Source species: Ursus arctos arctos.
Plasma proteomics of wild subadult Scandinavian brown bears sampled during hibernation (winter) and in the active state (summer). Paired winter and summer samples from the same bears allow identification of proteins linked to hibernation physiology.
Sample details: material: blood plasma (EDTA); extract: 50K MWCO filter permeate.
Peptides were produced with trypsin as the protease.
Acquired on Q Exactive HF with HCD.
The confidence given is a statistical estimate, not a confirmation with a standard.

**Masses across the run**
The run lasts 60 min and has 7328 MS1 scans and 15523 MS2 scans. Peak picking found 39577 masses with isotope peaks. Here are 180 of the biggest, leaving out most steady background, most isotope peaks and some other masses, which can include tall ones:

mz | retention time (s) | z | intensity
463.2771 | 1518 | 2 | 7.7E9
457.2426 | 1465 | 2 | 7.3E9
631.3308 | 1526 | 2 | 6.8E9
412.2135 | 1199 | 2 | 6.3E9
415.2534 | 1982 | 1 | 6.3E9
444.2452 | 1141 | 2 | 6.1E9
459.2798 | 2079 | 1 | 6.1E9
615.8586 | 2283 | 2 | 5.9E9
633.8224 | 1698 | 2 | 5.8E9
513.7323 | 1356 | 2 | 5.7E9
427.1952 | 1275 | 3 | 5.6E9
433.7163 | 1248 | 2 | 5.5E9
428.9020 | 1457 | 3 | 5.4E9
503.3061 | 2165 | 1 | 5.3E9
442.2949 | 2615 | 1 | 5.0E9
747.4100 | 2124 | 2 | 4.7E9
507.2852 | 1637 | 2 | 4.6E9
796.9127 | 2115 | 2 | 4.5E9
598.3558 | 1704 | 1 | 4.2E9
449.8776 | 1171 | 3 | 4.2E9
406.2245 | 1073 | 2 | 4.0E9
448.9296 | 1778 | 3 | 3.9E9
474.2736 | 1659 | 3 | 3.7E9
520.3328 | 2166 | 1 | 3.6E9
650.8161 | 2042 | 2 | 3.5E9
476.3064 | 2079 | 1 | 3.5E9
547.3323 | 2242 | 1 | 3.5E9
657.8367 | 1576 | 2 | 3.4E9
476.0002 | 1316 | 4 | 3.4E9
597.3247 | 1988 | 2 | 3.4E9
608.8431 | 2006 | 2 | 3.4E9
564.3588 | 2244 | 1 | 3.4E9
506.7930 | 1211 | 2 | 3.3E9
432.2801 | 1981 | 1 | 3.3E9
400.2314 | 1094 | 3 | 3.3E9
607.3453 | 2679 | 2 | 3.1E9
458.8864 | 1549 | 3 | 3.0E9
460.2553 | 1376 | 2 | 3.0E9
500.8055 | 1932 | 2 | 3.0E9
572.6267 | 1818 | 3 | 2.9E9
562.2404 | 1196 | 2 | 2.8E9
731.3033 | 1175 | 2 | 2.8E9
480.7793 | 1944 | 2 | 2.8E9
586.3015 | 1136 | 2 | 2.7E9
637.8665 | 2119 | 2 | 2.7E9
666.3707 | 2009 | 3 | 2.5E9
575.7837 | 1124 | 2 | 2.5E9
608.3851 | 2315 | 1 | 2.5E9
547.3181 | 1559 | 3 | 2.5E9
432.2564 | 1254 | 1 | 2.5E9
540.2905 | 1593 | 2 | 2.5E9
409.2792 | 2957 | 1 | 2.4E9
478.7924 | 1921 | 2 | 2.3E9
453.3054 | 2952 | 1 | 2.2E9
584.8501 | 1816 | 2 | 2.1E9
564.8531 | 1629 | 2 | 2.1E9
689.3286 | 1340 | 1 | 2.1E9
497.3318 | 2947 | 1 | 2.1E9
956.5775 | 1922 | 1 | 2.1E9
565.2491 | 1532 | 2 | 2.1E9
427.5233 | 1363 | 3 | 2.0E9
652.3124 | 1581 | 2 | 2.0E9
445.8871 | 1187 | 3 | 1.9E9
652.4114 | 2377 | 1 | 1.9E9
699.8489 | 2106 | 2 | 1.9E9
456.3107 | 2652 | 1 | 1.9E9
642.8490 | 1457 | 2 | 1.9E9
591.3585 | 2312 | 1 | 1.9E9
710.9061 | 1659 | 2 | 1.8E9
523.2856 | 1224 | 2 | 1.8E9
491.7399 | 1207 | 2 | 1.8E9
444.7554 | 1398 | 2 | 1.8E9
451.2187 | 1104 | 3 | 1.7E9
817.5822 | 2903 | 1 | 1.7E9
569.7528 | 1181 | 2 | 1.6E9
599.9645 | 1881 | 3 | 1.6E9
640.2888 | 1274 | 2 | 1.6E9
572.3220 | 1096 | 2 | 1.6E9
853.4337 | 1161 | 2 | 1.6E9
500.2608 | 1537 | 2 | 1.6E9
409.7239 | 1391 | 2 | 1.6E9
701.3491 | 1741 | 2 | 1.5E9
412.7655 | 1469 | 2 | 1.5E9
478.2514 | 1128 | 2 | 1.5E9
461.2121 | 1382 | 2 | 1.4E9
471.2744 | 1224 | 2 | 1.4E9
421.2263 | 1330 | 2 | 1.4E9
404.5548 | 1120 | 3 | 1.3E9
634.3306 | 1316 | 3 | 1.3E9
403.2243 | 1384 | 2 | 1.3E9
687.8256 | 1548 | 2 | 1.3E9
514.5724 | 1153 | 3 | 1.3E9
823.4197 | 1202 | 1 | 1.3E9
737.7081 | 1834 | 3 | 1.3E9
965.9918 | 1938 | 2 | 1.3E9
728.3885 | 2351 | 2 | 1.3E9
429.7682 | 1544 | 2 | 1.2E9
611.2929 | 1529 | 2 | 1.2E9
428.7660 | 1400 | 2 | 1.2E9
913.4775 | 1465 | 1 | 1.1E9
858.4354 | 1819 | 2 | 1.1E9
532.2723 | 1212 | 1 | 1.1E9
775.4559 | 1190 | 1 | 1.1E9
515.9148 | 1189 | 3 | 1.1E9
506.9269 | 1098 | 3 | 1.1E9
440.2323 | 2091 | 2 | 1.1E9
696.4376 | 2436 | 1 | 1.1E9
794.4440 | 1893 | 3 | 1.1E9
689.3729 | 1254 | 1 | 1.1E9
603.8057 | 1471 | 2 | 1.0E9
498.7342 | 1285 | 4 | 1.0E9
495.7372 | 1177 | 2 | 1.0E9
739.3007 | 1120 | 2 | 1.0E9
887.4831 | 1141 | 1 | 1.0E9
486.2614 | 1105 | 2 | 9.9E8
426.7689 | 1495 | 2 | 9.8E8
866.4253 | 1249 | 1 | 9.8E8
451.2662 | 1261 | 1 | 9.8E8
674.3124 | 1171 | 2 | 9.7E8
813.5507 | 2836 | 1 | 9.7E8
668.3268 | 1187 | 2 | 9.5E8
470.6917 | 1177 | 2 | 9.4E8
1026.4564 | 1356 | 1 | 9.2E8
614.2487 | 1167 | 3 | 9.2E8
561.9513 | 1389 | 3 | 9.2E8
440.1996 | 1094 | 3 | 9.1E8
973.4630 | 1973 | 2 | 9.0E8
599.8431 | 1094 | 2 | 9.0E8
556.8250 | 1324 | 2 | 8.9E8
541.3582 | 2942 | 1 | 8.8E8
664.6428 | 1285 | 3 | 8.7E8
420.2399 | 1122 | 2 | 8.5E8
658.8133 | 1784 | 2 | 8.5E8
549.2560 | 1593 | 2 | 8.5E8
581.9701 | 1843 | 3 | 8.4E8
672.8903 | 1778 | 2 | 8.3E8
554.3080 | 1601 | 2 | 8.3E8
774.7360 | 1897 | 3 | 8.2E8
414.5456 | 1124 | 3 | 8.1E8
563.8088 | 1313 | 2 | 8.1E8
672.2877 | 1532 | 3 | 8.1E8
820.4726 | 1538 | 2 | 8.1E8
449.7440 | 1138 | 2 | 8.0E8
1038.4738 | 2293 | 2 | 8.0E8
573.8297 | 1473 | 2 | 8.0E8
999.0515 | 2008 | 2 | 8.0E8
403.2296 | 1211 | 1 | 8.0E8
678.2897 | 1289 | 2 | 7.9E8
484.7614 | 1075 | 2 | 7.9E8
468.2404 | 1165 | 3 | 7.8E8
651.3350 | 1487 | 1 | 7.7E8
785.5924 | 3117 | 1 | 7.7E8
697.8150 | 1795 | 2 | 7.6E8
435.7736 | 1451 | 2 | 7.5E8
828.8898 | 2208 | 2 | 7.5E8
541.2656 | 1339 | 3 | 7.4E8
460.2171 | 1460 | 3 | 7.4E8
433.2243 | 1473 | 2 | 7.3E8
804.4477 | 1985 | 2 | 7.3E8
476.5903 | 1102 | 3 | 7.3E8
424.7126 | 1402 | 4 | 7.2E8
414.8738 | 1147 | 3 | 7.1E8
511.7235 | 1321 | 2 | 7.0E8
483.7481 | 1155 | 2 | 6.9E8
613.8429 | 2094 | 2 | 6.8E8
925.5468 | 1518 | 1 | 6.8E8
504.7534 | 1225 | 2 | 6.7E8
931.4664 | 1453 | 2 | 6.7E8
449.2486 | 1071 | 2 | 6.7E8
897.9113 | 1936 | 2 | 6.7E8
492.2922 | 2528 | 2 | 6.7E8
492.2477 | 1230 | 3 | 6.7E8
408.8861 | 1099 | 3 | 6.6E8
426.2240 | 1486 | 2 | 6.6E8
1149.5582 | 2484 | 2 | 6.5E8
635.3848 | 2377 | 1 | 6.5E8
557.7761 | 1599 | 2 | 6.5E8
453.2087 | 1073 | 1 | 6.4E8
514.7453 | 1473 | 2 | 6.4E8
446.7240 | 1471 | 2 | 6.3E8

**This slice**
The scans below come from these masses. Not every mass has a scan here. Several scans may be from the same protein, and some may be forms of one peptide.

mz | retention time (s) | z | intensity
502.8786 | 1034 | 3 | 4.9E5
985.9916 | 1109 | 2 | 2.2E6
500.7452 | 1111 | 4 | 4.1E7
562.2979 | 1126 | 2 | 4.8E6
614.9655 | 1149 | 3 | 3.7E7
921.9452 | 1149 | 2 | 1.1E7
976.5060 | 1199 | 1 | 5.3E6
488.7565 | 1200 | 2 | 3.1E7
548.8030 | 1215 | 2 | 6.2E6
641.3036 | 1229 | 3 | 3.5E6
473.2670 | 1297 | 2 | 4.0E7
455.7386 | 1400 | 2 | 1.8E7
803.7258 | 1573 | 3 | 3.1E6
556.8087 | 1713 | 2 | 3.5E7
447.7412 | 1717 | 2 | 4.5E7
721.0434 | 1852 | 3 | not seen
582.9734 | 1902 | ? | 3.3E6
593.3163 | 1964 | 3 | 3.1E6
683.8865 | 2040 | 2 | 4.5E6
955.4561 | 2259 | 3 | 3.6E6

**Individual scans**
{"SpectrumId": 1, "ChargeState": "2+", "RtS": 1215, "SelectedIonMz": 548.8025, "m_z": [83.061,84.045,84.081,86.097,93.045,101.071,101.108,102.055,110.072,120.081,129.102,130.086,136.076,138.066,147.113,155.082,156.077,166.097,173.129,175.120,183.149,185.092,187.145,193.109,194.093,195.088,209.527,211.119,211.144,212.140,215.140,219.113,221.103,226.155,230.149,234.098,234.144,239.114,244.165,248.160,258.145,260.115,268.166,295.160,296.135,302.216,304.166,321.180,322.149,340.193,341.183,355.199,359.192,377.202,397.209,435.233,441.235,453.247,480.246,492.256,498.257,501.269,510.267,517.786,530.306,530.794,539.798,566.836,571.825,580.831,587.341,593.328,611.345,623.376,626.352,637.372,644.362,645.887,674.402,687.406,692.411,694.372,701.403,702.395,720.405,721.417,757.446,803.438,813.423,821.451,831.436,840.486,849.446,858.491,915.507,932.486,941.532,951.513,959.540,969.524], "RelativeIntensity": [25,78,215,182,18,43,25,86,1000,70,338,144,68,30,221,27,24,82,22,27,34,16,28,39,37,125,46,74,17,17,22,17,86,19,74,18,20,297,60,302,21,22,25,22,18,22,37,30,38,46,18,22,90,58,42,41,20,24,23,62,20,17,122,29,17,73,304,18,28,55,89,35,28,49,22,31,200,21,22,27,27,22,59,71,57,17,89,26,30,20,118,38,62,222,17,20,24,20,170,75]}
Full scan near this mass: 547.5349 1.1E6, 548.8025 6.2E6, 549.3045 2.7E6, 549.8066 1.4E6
Assigned peaks: {"147.113": "y1", "248.160": "y2", "377.202": "y3", "587.341": "y5", "644.362": "y6", "757.446": "y7", "858.491": "y8", "959.540": "y9", "239.114": "b2", "453.247": "b4", "510.267": "b5", "304.166": "b6++", "720.405": "b7", "849.446": "b8", "129.102": "y1-H2O", "130.086": "y1-NH3", "230.149": "y2-H2O", "359.192": "y3-H2O", "626.352": "y6-H2O", "840.486": "y8-H2O", "941.532": "y9-H2O", "221.103": "b2-H2O", "322.149": "b3-H2O", "435.233": "b4-H2O", "492.256": "b5-H2O", "295.160": "b6-H2O++", "702.395": "b7-H2O", "831.436": "b8-H2O", "932.486": "b9-H2O", "211.119": "a2", "692.411": "a7", "821.451": "a8", "539.798": "p-H2O++", "155.082": "int GP", "183.149": "int PL-CO", "187.145": "int TL-CO", "211.144": "int PL", "215.140": "int TL", "268.166": "int LGP", "397.209": "int GPLE", "441.235": "int PLET", "84.045": "imm(E-H2O)", "84.081": "imm(K-NH3)", "86.097": "imm(L/I)", "101.108": "imm(K)", "102.055": "imm(E)", "110.072": "imm(H)"}
Suggested sequence: HTTLGPLETK - confident, 99%

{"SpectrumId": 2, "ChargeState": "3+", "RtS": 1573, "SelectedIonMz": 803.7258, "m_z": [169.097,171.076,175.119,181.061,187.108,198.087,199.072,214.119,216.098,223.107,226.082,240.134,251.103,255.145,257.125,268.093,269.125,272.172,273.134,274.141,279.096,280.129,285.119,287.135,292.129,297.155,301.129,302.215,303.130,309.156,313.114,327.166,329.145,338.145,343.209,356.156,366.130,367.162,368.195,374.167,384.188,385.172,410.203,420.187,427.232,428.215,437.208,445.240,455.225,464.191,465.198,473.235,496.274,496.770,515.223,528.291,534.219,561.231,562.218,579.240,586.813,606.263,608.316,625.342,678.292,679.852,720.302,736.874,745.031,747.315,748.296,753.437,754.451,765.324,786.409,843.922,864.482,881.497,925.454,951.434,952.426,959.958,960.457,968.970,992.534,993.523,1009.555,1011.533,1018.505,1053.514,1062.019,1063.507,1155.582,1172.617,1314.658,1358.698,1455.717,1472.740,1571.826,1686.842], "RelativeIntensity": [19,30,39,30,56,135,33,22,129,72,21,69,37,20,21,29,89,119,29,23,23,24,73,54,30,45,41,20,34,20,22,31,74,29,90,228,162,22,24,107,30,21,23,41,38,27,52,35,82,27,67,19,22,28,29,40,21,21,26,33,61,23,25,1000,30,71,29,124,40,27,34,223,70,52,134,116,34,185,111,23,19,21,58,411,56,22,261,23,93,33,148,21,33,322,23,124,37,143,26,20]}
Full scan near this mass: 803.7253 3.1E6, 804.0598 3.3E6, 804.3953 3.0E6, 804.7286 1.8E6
Assigned peaks: {"175.119": "y1", "272.172": "y2", "343.209": "y3", "528.291": "y5", "625.342": "y6", "753.437": "y7", "881.497": "y8", "1009.555": "y9", "1172.617": "y10", "586.813": "y10++", "1358.698": "y11", "679.852": "y11++", "1472.740": "y12", "736.874": "y12++", "786.409": "y13++", "925.454": "y15++", "968.970": "y16++", "1018.505": "y17++", "1062.019": "y18++", "287.135": "b3", "374.167": "b4", "473.235": "b5", "255.145": "y2-NH3", "608.316": "y6-NH3", "992.534": "y9-NH3", "496.770": "y9-NH3++", "1155.582": "y10-NH3", "1455.717": "y12-NH3", "959.958": "y16-H2O++", "960.457": "y16-NH3++", "1053.514": "y18-NH3++", "269.125": "b3-H2O", "356.156": "b4-H2O", "455.225": "b5-H2O", "445.240": "a5", "169.097": "int AP", "187.108": "int SV", "198.087": "int SQ-H2O", "214.119": "int VN", "216.098": "int SQ", "251.103": "int S[+27.9949]Y-CO", "257.125": "int QQ", "273.134": "int NW-CO", "274.141": "int SVS", "279.096": "int S[+27.9949]Y", "285.119": "int SQS-H2O", "292.129": "int YQ", "297.155": "int QAP", "301.129": "int NW", "303.130": "int SQS", "366.130": "int SS[+27.9949]Y", "420.187": "int YQQ", "464.191": "int NWY", "465.198": "int VSS[+27.9949]Y", "606.263": "int WYQQ"}
Suggested sequence: ASQSVSS[+27.9949]YVNWYQQKPGQAPR - fairly confident, 85%

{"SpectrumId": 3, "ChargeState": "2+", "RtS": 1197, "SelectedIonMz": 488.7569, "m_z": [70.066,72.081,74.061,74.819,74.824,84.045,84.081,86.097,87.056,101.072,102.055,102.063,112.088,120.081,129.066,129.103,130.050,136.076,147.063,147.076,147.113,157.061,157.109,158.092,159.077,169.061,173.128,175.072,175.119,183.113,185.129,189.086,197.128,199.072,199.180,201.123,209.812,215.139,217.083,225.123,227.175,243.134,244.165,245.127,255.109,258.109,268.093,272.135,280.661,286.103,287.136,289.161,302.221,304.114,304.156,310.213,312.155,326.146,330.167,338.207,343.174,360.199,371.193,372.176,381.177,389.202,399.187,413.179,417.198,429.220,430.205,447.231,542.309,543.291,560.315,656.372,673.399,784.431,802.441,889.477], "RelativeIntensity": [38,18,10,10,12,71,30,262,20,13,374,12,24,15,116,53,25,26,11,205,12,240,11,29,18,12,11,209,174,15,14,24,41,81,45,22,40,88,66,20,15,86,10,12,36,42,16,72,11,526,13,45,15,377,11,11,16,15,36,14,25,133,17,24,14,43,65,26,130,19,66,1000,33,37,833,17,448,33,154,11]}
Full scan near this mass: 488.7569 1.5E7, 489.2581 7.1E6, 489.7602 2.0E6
Assigned peaks: {"175.119": "y1", "289.161": "y2", "360.199": "y3", "447.231": "y4", "560.315": "y5", "280.661": "y5++", "673.399": "y6", "802.441": "y7", "889.477": "y8", "175.072": "b2", "304.114": "b3", "417.198": "b4", "157.109": "y1-H2O", "158.092": "y1-NH3", "272.135": "y2-NH3", "343.174": "y3-NH3", "429.220": "y4-H2O", "430.205": "y4-NH3", "542.309": "y5-H2O", "543.291": "y5-NH3", "656.372": "y6-NH3", "784.431": "y7-H2O", "157.061": "b2-H2O", "286.103": "b3-H2O", "399.187": "b4-H2O", "147.076": "a2", "389.202": "a4", "159.077": "int SA", "173.128": "int IS-CO", "183.113": "int IS-H2O", "189.086": "int SE-CO", "199.072": "int SE-H2O", "199.180": "int LI-CO", "201.123": "int IS", "215.139": "int EL-CO", "217.083": "int SE", "225.123": "int EL-H2O", "227.175": "int LI", "243.134": "int EL", "312.155": "int SEL-H2O", "330.167": "int SEL", "84.045": "imm(E-H2O)", "86.097": "imm(L/I)", "87.056": "imm(N)", "102.055": "imm(E)", "112.088": "imm(R-NH3)"}
Suggested sequence: SSELISANR - confident, 99%

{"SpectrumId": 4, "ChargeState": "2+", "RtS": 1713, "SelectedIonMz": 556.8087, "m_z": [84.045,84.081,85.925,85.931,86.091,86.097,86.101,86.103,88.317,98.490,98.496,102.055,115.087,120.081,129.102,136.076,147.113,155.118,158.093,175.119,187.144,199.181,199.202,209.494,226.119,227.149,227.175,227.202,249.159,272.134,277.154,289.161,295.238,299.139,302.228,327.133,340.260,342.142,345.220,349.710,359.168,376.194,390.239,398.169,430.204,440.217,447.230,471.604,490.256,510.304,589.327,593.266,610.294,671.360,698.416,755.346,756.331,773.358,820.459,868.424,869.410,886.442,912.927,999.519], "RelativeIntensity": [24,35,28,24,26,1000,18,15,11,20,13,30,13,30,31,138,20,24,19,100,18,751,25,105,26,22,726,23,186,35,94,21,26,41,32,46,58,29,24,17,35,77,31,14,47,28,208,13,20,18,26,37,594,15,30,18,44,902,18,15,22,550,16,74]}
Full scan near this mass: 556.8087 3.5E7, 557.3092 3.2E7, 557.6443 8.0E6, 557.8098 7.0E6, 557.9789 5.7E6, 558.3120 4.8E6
Assigned peaks: {"175.119": "y1", "289.161": "y2", "376.194": "y3", "447.230": "y4", "610.294": "y5", "773.358": "y6", "886.442": "y7", "999.519": "y8", "227.175": "b2", "340.260": "b3", "158.093": "y1-NH3", "272.134": "y2-NH3", "359.168": "y3-NH3", "430.204": "y4-NH3", "593.266": "y5-NH3", "755.346": "y6-H2O", "756.331": "y6-NH3", "868.424": "y7-H2O", "869.410": "y7-NH3", "199.181": "a2", "249.159": "int IY-CO", "277.154": "int IY", "299.139": "int YY-CO", "327.133": "int YY", "390.239": "int LIY", "398.169": "int YYA", "440.217": "int IYY", "86.097": "imm(L/I)", "136.076": "imm(Y)"}
Suggested sequence: LLIYYASNR - confident, 99%

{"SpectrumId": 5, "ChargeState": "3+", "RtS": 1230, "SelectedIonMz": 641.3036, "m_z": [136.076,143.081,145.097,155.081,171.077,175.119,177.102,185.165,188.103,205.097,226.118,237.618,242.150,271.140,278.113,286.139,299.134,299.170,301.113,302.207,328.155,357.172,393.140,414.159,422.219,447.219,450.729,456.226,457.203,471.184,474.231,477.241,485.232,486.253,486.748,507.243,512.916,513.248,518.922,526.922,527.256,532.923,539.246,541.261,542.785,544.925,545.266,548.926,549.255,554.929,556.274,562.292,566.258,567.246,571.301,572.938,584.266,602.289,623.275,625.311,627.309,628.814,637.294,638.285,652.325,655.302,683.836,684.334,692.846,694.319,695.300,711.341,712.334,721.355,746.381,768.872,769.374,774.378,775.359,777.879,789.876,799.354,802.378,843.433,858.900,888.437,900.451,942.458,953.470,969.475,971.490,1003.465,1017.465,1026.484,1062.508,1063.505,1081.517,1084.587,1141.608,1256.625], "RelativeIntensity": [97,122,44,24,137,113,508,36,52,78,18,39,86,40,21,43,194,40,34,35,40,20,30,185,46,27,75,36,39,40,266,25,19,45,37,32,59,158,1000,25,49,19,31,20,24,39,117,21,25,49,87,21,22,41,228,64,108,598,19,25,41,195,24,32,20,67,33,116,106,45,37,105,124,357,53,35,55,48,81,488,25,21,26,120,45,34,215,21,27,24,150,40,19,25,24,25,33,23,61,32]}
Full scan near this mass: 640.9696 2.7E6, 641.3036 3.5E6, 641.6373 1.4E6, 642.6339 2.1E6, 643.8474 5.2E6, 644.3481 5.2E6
Assigned peaks: -
Suggested sequence: none found

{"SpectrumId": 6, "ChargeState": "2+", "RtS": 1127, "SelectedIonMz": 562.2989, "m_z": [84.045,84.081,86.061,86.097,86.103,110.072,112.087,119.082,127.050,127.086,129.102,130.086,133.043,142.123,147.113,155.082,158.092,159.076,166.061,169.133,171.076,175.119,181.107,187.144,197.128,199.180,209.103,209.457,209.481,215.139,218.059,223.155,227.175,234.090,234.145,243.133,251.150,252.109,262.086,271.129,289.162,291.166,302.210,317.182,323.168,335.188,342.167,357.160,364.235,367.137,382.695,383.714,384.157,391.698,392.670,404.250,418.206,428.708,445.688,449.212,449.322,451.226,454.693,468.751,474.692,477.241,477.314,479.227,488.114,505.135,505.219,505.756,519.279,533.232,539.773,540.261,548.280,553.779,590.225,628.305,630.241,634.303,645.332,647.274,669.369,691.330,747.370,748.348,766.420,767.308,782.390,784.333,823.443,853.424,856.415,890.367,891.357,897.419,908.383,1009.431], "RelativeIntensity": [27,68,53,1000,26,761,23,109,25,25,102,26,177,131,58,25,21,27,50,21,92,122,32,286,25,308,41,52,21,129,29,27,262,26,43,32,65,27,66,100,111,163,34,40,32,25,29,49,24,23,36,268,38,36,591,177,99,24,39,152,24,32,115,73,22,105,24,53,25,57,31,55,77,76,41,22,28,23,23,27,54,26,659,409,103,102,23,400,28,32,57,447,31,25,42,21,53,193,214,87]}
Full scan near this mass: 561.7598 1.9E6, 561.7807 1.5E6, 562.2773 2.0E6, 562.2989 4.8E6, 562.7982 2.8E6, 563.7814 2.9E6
Assigned peaks: {"175.119": "y1", "289.162": "y2", "418.206": "y3", "533.232": "y4", "647.274": "y5", "784.333": "y6", "392.670": "y6++", "897.419": "y7", "449.212": "y7++", "505.756": "y8++", "227.175": "b2", "477.314": "b4", "158.092": "y1-NH3", "767.308": "y6-NH3", "384.157": "y6-NH3++", "199.180": "a2", "449.322": "a4", "553.779": "p-NH3++", "223.155": "int IH-CO", "251.150": "int IH", "252.109": "int HN", "364.235": "int LIH", "367.137": "int HND", "84.045": "imm(E-H2O)", "86.097": "imm(L/I)", "110.072": "imm(H)", "112.087": "imm(R-NH3)"}
Suggested sequence: LLIHNDENR - leaning, 75%

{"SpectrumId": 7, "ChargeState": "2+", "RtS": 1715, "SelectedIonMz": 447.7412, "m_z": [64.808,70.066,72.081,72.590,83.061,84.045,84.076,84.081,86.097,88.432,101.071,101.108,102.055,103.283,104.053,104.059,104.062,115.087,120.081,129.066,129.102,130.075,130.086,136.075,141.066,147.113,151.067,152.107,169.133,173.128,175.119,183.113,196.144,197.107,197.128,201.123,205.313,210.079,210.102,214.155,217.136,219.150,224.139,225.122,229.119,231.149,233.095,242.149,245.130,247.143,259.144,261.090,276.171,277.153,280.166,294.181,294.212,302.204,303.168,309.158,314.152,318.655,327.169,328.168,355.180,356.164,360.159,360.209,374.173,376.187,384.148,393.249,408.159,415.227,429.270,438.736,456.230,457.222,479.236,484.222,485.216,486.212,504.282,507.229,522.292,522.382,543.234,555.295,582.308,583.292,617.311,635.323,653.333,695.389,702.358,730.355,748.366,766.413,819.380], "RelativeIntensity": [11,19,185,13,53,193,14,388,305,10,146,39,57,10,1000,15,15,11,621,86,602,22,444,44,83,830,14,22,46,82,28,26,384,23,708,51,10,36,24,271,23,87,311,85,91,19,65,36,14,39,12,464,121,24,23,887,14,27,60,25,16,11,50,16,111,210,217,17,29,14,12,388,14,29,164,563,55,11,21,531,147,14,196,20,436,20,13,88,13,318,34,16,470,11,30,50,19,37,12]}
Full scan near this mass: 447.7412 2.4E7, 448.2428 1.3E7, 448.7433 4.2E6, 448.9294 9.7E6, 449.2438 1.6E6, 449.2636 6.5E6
Assigned peaks: {"147.113": "y1", "294.181": "y2", "393.249": "y3", "522.292": "y4", "653.333": "y5", "327.169": "y5++", "766.413": "y6", "242.149": "b2", "748.366": "b6", "129.102": "y1-H2O", "130.086": "y1-NH3", "276.171": "y2-H2O", "277.153": "y2-NH3", "504.282": "y4-H2O", "635.323": "y5-H2O", "318.655": "y5-NH3++", "224.139": "b2-H2O", "225.122": "b2-NH3", "355.180": "b3-H2O", "356.164": "b3-NH3", "484.222": "b4-H2O", "583.292": "b5-H2O", "730.355": "b6-H2O", "101.071": "a1", "214.155": "a2", "438.736": "p-H2O++", "201.123": "int EV-CO", "217.136": "int LM-CO", "219.150": "int VF-CO", "229.119": "int EV", "233.095": "int ME-CO", "245.130": "int LM", "247.143": "int VF", "261.090": "int ME", "360.159": "int MEV", "374.173": "int LME", "376.187": "int EVF", "507.229": "int MEVF", "72.081": "imm(V)", "84.045": "imm(E-H2O)", "84.081": "imm(K-NH3)", "86.097": "imm(L/I)", "101.108": "imm(K)", "102.055": "imm(E)", "104.053": "imm(M)", "120.081": "imm(F)"}
Suggested sequence: QLMEVFK - confident, 99%

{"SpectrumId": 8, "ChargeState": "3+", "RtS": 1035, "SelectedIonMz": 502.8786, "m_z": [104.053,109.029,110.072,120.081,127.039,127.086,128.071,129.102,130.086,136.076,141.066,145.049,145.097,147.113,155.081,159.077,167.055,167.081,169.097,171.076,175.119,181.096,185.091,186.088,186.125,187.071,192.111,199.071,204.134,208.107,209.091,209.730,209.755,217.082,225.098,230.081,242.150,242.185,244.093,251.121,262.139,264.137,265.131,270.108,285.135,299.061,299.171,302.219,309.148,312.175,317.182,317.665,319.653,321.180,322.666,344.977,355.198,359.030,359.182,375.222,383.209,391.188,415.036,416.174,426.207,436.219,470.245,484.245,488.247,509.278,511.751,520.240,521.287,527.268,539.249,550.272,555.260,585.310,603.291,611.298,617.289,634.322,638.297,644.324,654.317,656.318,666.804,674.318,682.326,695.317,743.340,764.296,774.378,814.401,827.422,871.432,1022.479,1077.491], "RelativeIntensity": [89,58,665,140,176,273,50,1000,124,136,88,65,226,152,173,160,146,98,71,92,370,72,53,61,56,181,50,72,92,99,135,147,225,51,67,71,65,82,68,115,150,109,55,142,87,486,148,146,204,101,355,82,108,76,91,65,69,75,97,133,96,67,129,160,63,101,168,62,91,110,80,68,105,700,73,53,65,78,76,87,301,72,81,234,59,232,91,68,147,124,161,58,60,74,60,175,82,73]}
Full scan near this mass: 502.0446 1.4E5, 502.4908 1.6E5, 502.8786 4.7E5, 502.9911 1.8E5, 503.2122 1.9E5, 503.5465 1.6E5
Assigned peaks: {"175.119": "y1", "312.175": "y2", "383.209": "y3", "192.111": "y3++", "470.245": "y4", "527.268": "y5", "264.137": "y5++", "656.318": "y6", "743.340": "y7", "416.174": "b3", "764.296": "b6", "638.297": "y6-H2O", "319.653": "y6-H2O++", "251.121": "a2", "104.053": "imm(M)", "110.072": "imm(H)", "120.081": "imm(F)"}
Suggested sequence: MFHSC[+57.0215]TSEGSAHR - confident, 99%

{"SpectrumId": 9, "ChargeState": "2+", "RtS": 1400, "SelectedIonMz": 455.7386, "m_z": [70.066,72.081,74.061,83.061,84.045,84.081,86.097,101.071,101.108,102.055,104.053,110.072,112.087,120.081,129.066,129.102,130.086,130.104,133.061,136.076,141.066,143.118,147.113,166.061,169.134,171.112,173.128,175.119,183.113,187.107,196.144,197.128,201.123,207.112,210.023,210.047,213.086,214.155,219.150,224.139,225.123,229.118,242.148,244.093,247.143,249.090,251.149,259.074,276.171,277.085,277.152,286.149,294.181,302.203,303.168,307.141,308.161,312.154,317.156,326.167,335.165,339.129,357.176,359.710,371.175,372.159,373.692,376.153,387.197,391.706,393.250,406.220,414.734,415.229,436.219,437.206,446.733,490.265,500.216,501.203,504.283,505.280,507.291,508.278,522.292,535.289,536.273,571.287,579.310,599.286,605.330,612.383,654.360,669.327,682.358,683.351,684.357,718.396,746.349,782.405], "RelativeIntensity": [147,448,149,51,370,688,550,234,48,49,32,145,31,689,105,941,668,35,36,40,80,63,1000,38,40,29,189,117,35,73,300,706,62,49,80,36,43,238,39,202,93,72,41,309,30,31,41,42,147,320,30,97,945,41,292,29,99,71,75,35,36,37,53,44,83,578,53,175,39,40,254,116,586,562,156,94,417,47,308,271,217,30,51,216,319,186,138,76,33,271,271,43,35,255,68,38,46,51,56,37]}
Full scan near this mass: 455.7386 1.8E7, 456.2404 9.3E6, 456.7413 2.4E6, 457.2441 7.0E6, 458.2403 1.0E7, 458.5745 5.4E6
Relative to scan 7, this peptide measures about 15.99 Da heavier. Shared peaks include that scan's b2, y1, y2, y3 and y4. Shifted by that mass, divided by the ion's charge: scan 7's y5 to 669.327, y5++ to 335.165, y6 to 782.405.
Assigned peaks: {"147.113": "y1", "294.181": "y2", "393.250": "y3", "522.292": "y4", "669.327": "y5", "335.165": "y5++", "782.405": "y6", "391.706": "y6++", "242.148": "b2", "129.102": "y1-H2O", "130.086": "y1-NH3", "276.171": "y2-H2O", "277.152": "y2-NH3", "504.283": "y4-H2O", "605.330": "y5-CH4SO", "303.168": "y5-CH4SO++", "359.710": "y6-CH4SO++", "224.139": "b2-H2O", "225.123": "b2-NH3", "371.175": "b3-H2O", "372.159": "b3-NH3", "500.216": "b4-H2O", "501.203": "b4-NH3", "599.286": "b5-H2O", "746.349": "b6-H2O", "101.071": "a1", "214.155": "a2", "446.733": "p-H2O++", "201.123": "int EV-CO", "219.150": "int VF-CO", "229.118": "int EV", "247.143": "int VF", "249.090": "int M[+15.9949]E-CO", "259.074": "int M[+15.9949]E-H2O", "277.085": "int M[+15.9949]E", "376.153": "int M[+15.9949]EV", "72.081": "imm(V)", "84.045": "imm(E-H2O)", "84.081": "imm(K-NH3)", "86.097": "imm(L/I)", "101.108": "imm(K)", "102.055": "imm(E)", "104.053": "imm(M)", "120.081": "imm(F)", "130.104": "y1-H2O 13C"}
Suggested sequence: QLM[+15.9949]EVFK - confident, 99%

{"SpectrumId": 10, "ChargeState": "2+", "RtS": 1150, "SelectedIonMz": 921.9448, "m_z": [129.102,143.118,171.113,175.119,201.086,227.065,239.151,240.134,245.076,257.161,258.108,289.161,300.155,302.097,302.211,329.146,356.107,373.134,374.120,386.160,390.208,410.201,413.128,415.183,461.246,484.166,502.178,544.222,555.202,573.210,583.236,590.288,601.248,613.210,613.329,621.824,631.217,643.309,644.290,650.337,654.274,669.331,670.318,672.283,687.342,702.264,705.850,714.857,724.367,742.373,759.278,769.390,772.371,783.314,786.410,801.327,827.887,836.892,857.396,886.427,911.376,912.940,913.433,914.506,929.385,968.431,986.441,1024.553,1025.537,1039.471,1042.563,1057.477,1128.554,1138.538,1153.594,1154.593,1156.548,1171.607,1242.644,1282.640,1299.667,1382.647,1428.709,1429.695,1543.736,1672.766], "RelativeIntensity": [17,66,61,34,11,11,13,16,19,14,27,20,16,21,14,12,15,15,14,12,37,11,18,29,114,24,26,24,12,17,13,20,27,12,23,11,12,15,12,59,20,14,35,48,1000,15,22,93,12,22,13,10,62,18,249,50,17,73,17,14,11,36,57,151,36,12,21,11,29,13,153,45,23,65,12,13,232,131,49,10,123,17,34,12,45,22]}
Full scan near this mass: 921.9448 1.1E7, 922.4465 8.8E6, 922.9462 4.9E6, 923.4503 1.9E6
Assigned peaks: {"175.119": "y1", "289.161": "y2", "390.208": "y3", "461.246": "y4", "590.288": "y5", "687.342": "y6", "786.410": "y7", "914.506": "y8", "1042.563": "y9", "1171.607": "y10", "1242.644": "y11", "621.824": "y11++", "1299.667": "y12", "650.337": "y12++", "1428.709": "y13", "714.857": "y13++", "1543.736": "y14", "772.371": "y14++", "1672.766": "y15", "836.892": "y15++", "886.427": "y16++", "171.113": "b2", "300.155": "b3", "415.183": "b4", "544.222": "b5", "601.248": "b6", "672.283": "b7", "801.327": "b8", "929.385": "b9", "1057.477": "b10", "1156.548": "b11", "1382.647": "b13", "669.331": "y6-H2O", "670.318": "y6-NH3", "769.390": "y7-NH3", "1024.553": "y9-H2O", "1025.537": "y9-NH3", "1153.594": "y10-H2O", "1282.640": "y12-NH3", "705.850": "y13-H2O++", "827.887": "y15-H2O++", "583.236": "b6-H2O", "654.274": "b7-H2O", "783.314": "b8-H2O", "911.376": "b9-H2O", "1039.471": "b10-H2O", "1138.538": "b11-H2O", "143.118": "a2", "644.290": "a7", "1128.554": "a11", "912.940": "p-H2O++", "913.433": "p-NH3++", "201.086": "int AE", "227.065": "int ED-H2O", "245.076": "int ED", "257.161": "int QK", "258.108": "int EQ", "302.097": "int DEG", "329.146": "int AEQ", "356.107": "int EDE-H2O", "373.134": "int DEGA", "374.120": "int EDE", "1154.593": "y10-H2O 13C"}
Suggested sequence: AVEDEGAEQKVPEATNR - confident, 99%

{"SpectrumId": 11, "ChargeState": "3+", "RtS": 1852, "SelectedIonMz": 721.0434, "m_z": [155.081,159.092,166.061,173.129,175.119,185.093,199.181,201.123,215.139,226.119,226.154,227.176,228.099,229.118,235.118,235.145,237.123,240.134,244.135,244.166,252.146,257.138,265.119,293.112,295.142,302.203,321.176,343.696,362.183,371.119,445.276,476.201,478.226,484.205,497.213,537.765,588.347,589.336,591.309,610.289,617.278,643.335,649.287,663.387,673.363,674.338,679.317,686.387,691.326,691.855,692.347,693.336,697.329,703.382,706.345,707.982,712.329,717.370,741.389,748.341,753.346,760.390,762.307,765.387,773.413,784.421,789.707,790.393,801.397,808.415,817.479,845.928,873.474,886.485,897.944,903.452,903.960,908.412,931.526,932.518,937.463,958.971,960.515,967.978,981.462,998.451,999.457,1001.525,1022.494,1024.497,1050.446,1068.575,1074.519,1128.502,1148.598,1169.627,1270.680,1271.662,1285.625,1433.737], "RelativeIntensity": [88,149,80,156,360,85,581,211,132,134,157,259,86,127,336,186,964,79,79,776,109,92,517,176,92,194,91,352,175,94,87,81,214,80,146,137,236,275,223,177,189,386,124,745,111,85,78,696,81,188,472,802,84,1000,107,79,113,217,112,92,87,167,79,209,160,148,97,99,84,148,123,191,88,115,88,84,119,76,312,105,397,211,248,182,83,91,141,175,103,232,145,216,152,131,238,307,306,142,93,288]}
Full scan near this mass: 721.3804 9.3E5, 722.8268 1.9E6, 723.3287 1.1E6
Assigned peaks: {"175.119": "y1", "478.226": "y4", "591.309": "y5", "817.479": "y7", "931.526": "y8", "1068.575": "y9", "1169.627": "y10", "1270.680": "y11", "1433.737": "y12", "717.370": "y12++", "845.928": "y15++", "903.452": "y16++", "967.978": "y17++", "227.176": "b2", "686.387": "y6-H2O", "343.696": "y6-H2O++", "808.415": "y14-H2O++", "958.971": "y17-H2O++", "199.181": "a2", "903.960": "y16++ 13C"}
Suggested sequence: ILEDGSIYTTHNLILSSER - confident, 99%

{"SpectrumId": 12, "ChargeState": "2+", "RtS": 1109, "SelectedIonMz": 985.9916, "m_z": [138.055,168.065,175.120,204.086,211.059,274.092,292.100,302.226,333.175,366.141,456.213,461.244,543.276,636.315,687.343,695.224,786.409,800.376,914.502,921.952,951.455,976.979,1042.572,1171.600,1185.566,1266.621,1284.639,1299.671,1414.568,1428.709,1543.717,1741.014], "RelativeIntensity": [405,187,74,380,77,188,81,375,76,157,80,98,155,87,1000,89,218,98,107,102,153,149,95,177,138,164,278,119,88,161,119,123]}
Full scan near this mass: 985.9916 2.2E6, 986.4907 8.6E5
Relative to scan 10, the neutral mass is about 128.09 Da heavier. The peaks in common include that scan's y6, y7, y8, y9, y10, y12, y13 and y14. Shifted by that mass: scan 10's b4 to 543.276 (b5 here), b7 to 800.376 (b8 here), b10 to 1185.566 (b11 here), b11 to 1284.639 (b12 here).
Assigned peaks: {"175.120": "y1", "461.244": "y4", "687.343": "y6", "786.409": "y7", "914.502": "y8", "1042.572": "y9", "1171.600": "y10", "1299.671": "y12", "1428.709": "y13", "1543.717": "y14", "921.952": "y17++", "543.276": "b5", "800.376": "b8", "1185.566": "b11", "1284.639": "b12", "456.213": "b9-H2O++", "1266.621": "b12-H2O", "976.979": "p-H2O++"}
Suggested sequence: KAVEDEGAEQKVPEATNR - confident, 99%

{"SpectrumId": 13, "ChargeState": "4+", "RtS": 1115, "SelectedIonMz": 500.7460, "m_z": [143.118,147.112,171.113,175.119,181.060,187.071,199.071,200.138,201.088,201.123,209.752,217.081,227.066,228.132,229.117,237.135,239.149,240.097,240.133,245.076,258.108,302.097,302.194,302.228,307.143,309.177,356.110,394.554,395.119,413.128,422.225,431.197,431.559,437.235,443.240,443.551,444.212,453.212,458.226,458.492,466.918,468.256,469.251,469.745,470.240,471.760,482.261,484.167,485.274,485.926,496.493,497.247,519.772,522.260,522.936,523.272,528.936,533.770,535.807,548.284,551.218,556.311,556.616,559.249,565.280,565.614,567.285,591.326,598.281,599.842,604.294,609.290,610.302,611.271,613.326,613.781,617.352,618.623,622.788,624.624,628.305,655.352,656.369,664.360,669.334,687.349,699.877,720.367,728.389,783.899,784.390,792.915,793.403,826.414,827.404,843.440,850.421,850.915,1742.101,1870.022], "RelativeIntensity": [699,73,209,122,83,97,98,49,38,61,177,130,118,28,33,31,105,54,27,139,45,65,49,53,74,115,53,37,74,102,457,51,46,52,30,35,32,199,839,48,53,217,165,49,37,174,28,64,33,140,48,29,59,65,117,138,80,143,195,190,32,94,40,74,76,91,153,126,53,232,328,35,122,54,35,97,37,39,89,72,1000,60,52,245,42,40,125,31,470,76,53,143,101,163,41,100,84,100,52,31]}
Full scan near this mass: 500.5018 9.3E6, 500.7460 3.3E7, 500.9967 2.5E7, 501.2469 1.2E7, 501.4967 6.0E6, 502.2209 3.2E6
Assigned peaks: {"175.119": "y1", "617.352": "y5", "309.177": "y5++", "843.440": "y7", "422.225": "y7++", "471.760": "y8++", "535.807": "y9++", "599.842": "y10++", "664.360": "y11++", "443.240": "y11+++", "699.877": "y12++", "466.918": "y12+++", "728.389": "y13++", "485.926": "y13+++", "792.915": "y14++", "528.936": "y14+++", "850.421": "y15++", "567.285": "y15+++", "610.302": "y16+++", "171.113": "b2", "826.414": "y7-NH3", "591.326": "y10-NH3++", "655.352": "y11-H2O++", "783.899": "y14-H2O++", "784.390": "y14-NH3++", "143.118": "a2", "240.097": "int EGA-H2O", "258.108": "int EGA", "302.097": "int DEG", "485.274": "int EQKV", "669.334": "int PEATNR"}
Suggested sequence: AVEDEGAEQKVPEATNRR at M+1 - tentative, 50%

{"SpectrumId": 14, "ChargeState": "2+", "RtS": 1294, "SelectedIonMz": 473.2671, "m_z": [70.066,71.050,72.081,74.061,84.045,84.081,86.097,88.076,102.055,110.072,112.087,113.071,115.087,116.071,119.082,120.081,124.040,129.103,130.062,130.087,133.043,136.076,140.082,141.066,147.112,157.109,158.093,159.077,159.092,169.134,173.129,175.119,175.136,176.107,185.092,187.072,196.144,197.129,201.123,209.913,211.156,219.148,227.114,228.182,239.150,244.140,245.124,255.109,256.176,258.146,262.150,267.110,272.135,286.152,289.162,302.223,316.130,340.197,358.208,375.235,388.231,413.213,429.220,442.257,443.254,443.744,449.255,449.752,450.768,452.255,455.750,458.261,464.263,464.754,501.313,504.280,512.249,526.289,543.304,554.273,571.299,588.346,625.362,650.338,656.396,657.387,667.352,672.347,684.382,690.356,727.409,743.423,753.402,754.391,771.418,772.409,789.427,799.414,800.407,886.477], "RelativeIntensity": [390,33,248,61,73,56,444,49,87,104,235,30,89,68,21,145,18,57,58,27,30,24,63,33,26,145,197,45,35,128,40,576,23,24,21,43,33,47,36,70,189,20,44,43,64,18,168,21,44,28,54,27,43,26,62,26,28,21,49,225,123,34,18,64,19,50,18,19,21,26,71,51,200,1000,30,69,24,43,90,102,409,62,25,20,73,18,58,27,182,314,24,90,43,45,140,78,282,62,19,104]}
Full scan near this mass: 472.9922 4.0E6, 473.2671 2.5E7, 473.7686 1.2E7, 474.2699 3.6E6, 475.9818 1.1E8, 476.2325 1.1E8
Assigned peaks: {"175.119": "y1", "262.150": "y2", "375.235": "y3", "504.280": "y4", "690.356": "y5", "789.427": "y6", "256.176": "b2", "442.257": "b3", "571.299": "b4", "286.152": "b4++", "684.382": "b5", "771.418": "b6", "157.109": "y1-H2O", "158.093": "y1-NH3", "244.140": "y2-H2O", "245.124": "y2-NH3", "358.208": "y3-NH3", "672.347": "y5-H2O", "772.409": "y6-NH3", "239.150": "b2-NH3", "554.273": "b4-NH3", "667.352": "b5-NH3", "753.402": "b6-H2O", "754.391": "b6-NH3", "228.182": "a2", "543.304": "a4", "743.423": "a6", "464.263": "p-H2O++", "464.754": "p-NH3++", "173.129": "int LS-CO", "201.123": "int LS", "316.130": "int WE", "72.081": "imm(V)", "84.045": "imm(E-H2O)", "86.097": "imm(L/I)", "102.055": "imm(E)", "112.087": "imm(R-NH3)", "159.092": "imm(W)"}
Suggested sequence: RVWELSR - confident, 99%

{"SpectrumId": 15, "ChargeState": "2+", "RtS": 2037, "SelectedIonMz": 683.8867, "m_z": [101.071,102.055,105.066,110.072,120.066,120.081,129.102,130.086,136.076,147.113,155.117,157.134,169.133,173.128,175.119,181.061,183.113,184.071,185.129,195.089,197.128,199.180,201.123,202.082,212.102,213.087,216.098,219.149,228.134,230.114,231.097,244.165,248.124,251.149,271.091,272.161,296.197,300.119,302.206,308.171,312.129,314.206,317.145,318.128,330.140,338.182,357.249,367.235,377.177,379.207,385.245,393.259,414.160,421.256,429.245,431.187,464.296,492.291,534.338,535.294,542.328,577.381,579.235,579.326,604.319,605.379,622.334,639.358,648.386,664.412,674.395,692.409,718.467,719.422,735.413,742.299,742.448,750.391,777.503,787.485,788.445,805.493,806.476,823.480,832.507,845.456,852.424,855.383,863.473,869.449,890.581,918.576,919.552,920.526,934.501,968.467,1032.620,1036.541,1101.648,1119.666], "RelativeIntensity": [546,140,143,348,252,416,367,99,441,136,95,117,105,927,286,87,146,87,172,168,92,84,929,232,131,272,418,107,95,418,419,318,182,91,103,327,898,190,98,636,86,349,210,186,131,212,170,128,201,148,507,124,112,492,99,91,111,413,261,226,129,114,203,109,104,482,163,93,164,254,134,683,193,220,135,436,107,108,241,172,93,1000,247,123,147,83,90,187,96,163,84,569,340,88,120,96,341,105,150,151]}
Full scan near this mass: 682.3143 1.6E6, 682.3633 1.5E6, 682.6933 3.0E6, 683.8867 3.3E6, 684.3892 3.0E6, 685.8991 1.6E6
Assigned peaks: {"120.066": "y1", "248.124": "y2", "869.449": "y8", "201.123": "b2", "314.206": "b3", "385.245": "b4", "692.409": "b7", "805.493": "b8", "918.576": "b9", "1032.620": "b10", "102.055": "y1-H2O", "230.114": "y2-H2O", "231.097": "y2-NH3", "317.145": "y3-H2O", "318.128": "y3-NH3", "431.187": "y4-H2O", "852.424": "y8-NH3", "1036.541": "y10-NH3", "183.113": "b2-H2O", "296.197": "b3-H2O", "367.235": "b4-H2O", "674.395": "b7-H2O", "787.485": "b8-H2O", "1101.648": "b11-H2O", "173.128": "a2", "357.249": "a4", "664.412": "a7", "777.503": "a8", "890.581": "a9", "157.134": "int LA-CO", "184.071": "int NS-H2O", "185.129": "int LA", "195.089": "int GH", "202.082": "int NS", "216.098": "int SQ", "228.134": "int IN", "251.149": "int HL", "272.161": "int SLA", "308.171": "int IGH", "312.129": "int NSQ-H2O", "330.140": "int NSQ", "379.207": "int AIGH", "421.256": "int IGHL", "101.071": "imm(Q)", "110.072": "imm(H)"}
Suggested sequence: LSLAIGHLINSQT - confident, 99%

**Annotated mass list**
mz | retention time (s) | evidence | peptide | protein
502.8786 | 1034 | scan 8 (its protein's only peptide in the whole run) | MFHSC[+57.0215]TSEGSAHR | HGFAC (rests on one peptide)
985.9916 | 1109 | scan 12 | KAVEDEGAEQKVPEATNR | SERPINC1
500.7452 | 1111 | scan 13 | AVEDEGAEQKVPEATNRR at M+1 (uncertain) | SERPINC1, if the peptide is right
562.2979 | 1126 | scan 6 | LLIHNDENR (uncertain) | -
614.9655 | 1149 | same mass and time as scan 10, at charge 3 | AVEDEGAEQKVPEATNR | SERPINC1
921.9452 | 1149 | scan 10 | AVEDEGAEQKVPEATNR | SERPINC1
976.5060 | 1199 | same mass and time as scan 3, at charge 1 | SSELISANR | SERPINC1
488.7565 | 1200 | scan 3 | SSELISANR | SERPINC1
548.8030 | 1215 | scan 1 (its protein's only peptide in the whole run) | HTTLGPLETK | C8A (rests on one peptide)
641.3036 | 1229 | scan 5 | unknown | -
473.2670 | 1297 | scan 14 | RVWELSR | SERPINC1
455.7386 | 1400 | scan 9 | QLM[+15.9949]EVFK | SERPINC1
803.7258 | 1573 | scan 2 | ASQSVSS[+27.9949]YVNWYQQKPGQAPR | Ig-like domain-containing protein (A0A452SNV2)
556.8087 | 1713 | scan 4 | LLIYYASNR | Ig-like domain-containing protein (A0A452SNV2)
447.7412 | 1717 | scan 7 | QLMEVFK | SERPINC1
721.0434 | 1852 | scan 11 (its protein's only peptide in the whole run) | ILEDGSIYTTHNLILSSER | DSC1 (rests on one peptide)
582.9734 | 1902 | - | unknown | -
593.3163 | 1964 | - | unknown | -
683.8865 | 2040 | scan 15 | LSLAIGHLINSQT | Apolipoprotein R-like (A0A452VN65)
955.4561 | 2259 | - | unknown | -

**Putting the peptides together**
- Scans 2 and 4: 2 peptides of Ig-like domain-containing protein (A0A452SNV2, Ursus americanus). These scans cover residues 25-54 of its 97 residues.
- Scans 3, 7, 9, 10, 12 and 14: 5 peptides of Antithrombin-III (SERPINC1, A0A452RZB4, Ursus americanus). These scans cover residues 62-86, 134-140 and 170-178 of its 465 residues. Scan 13 may belong here too.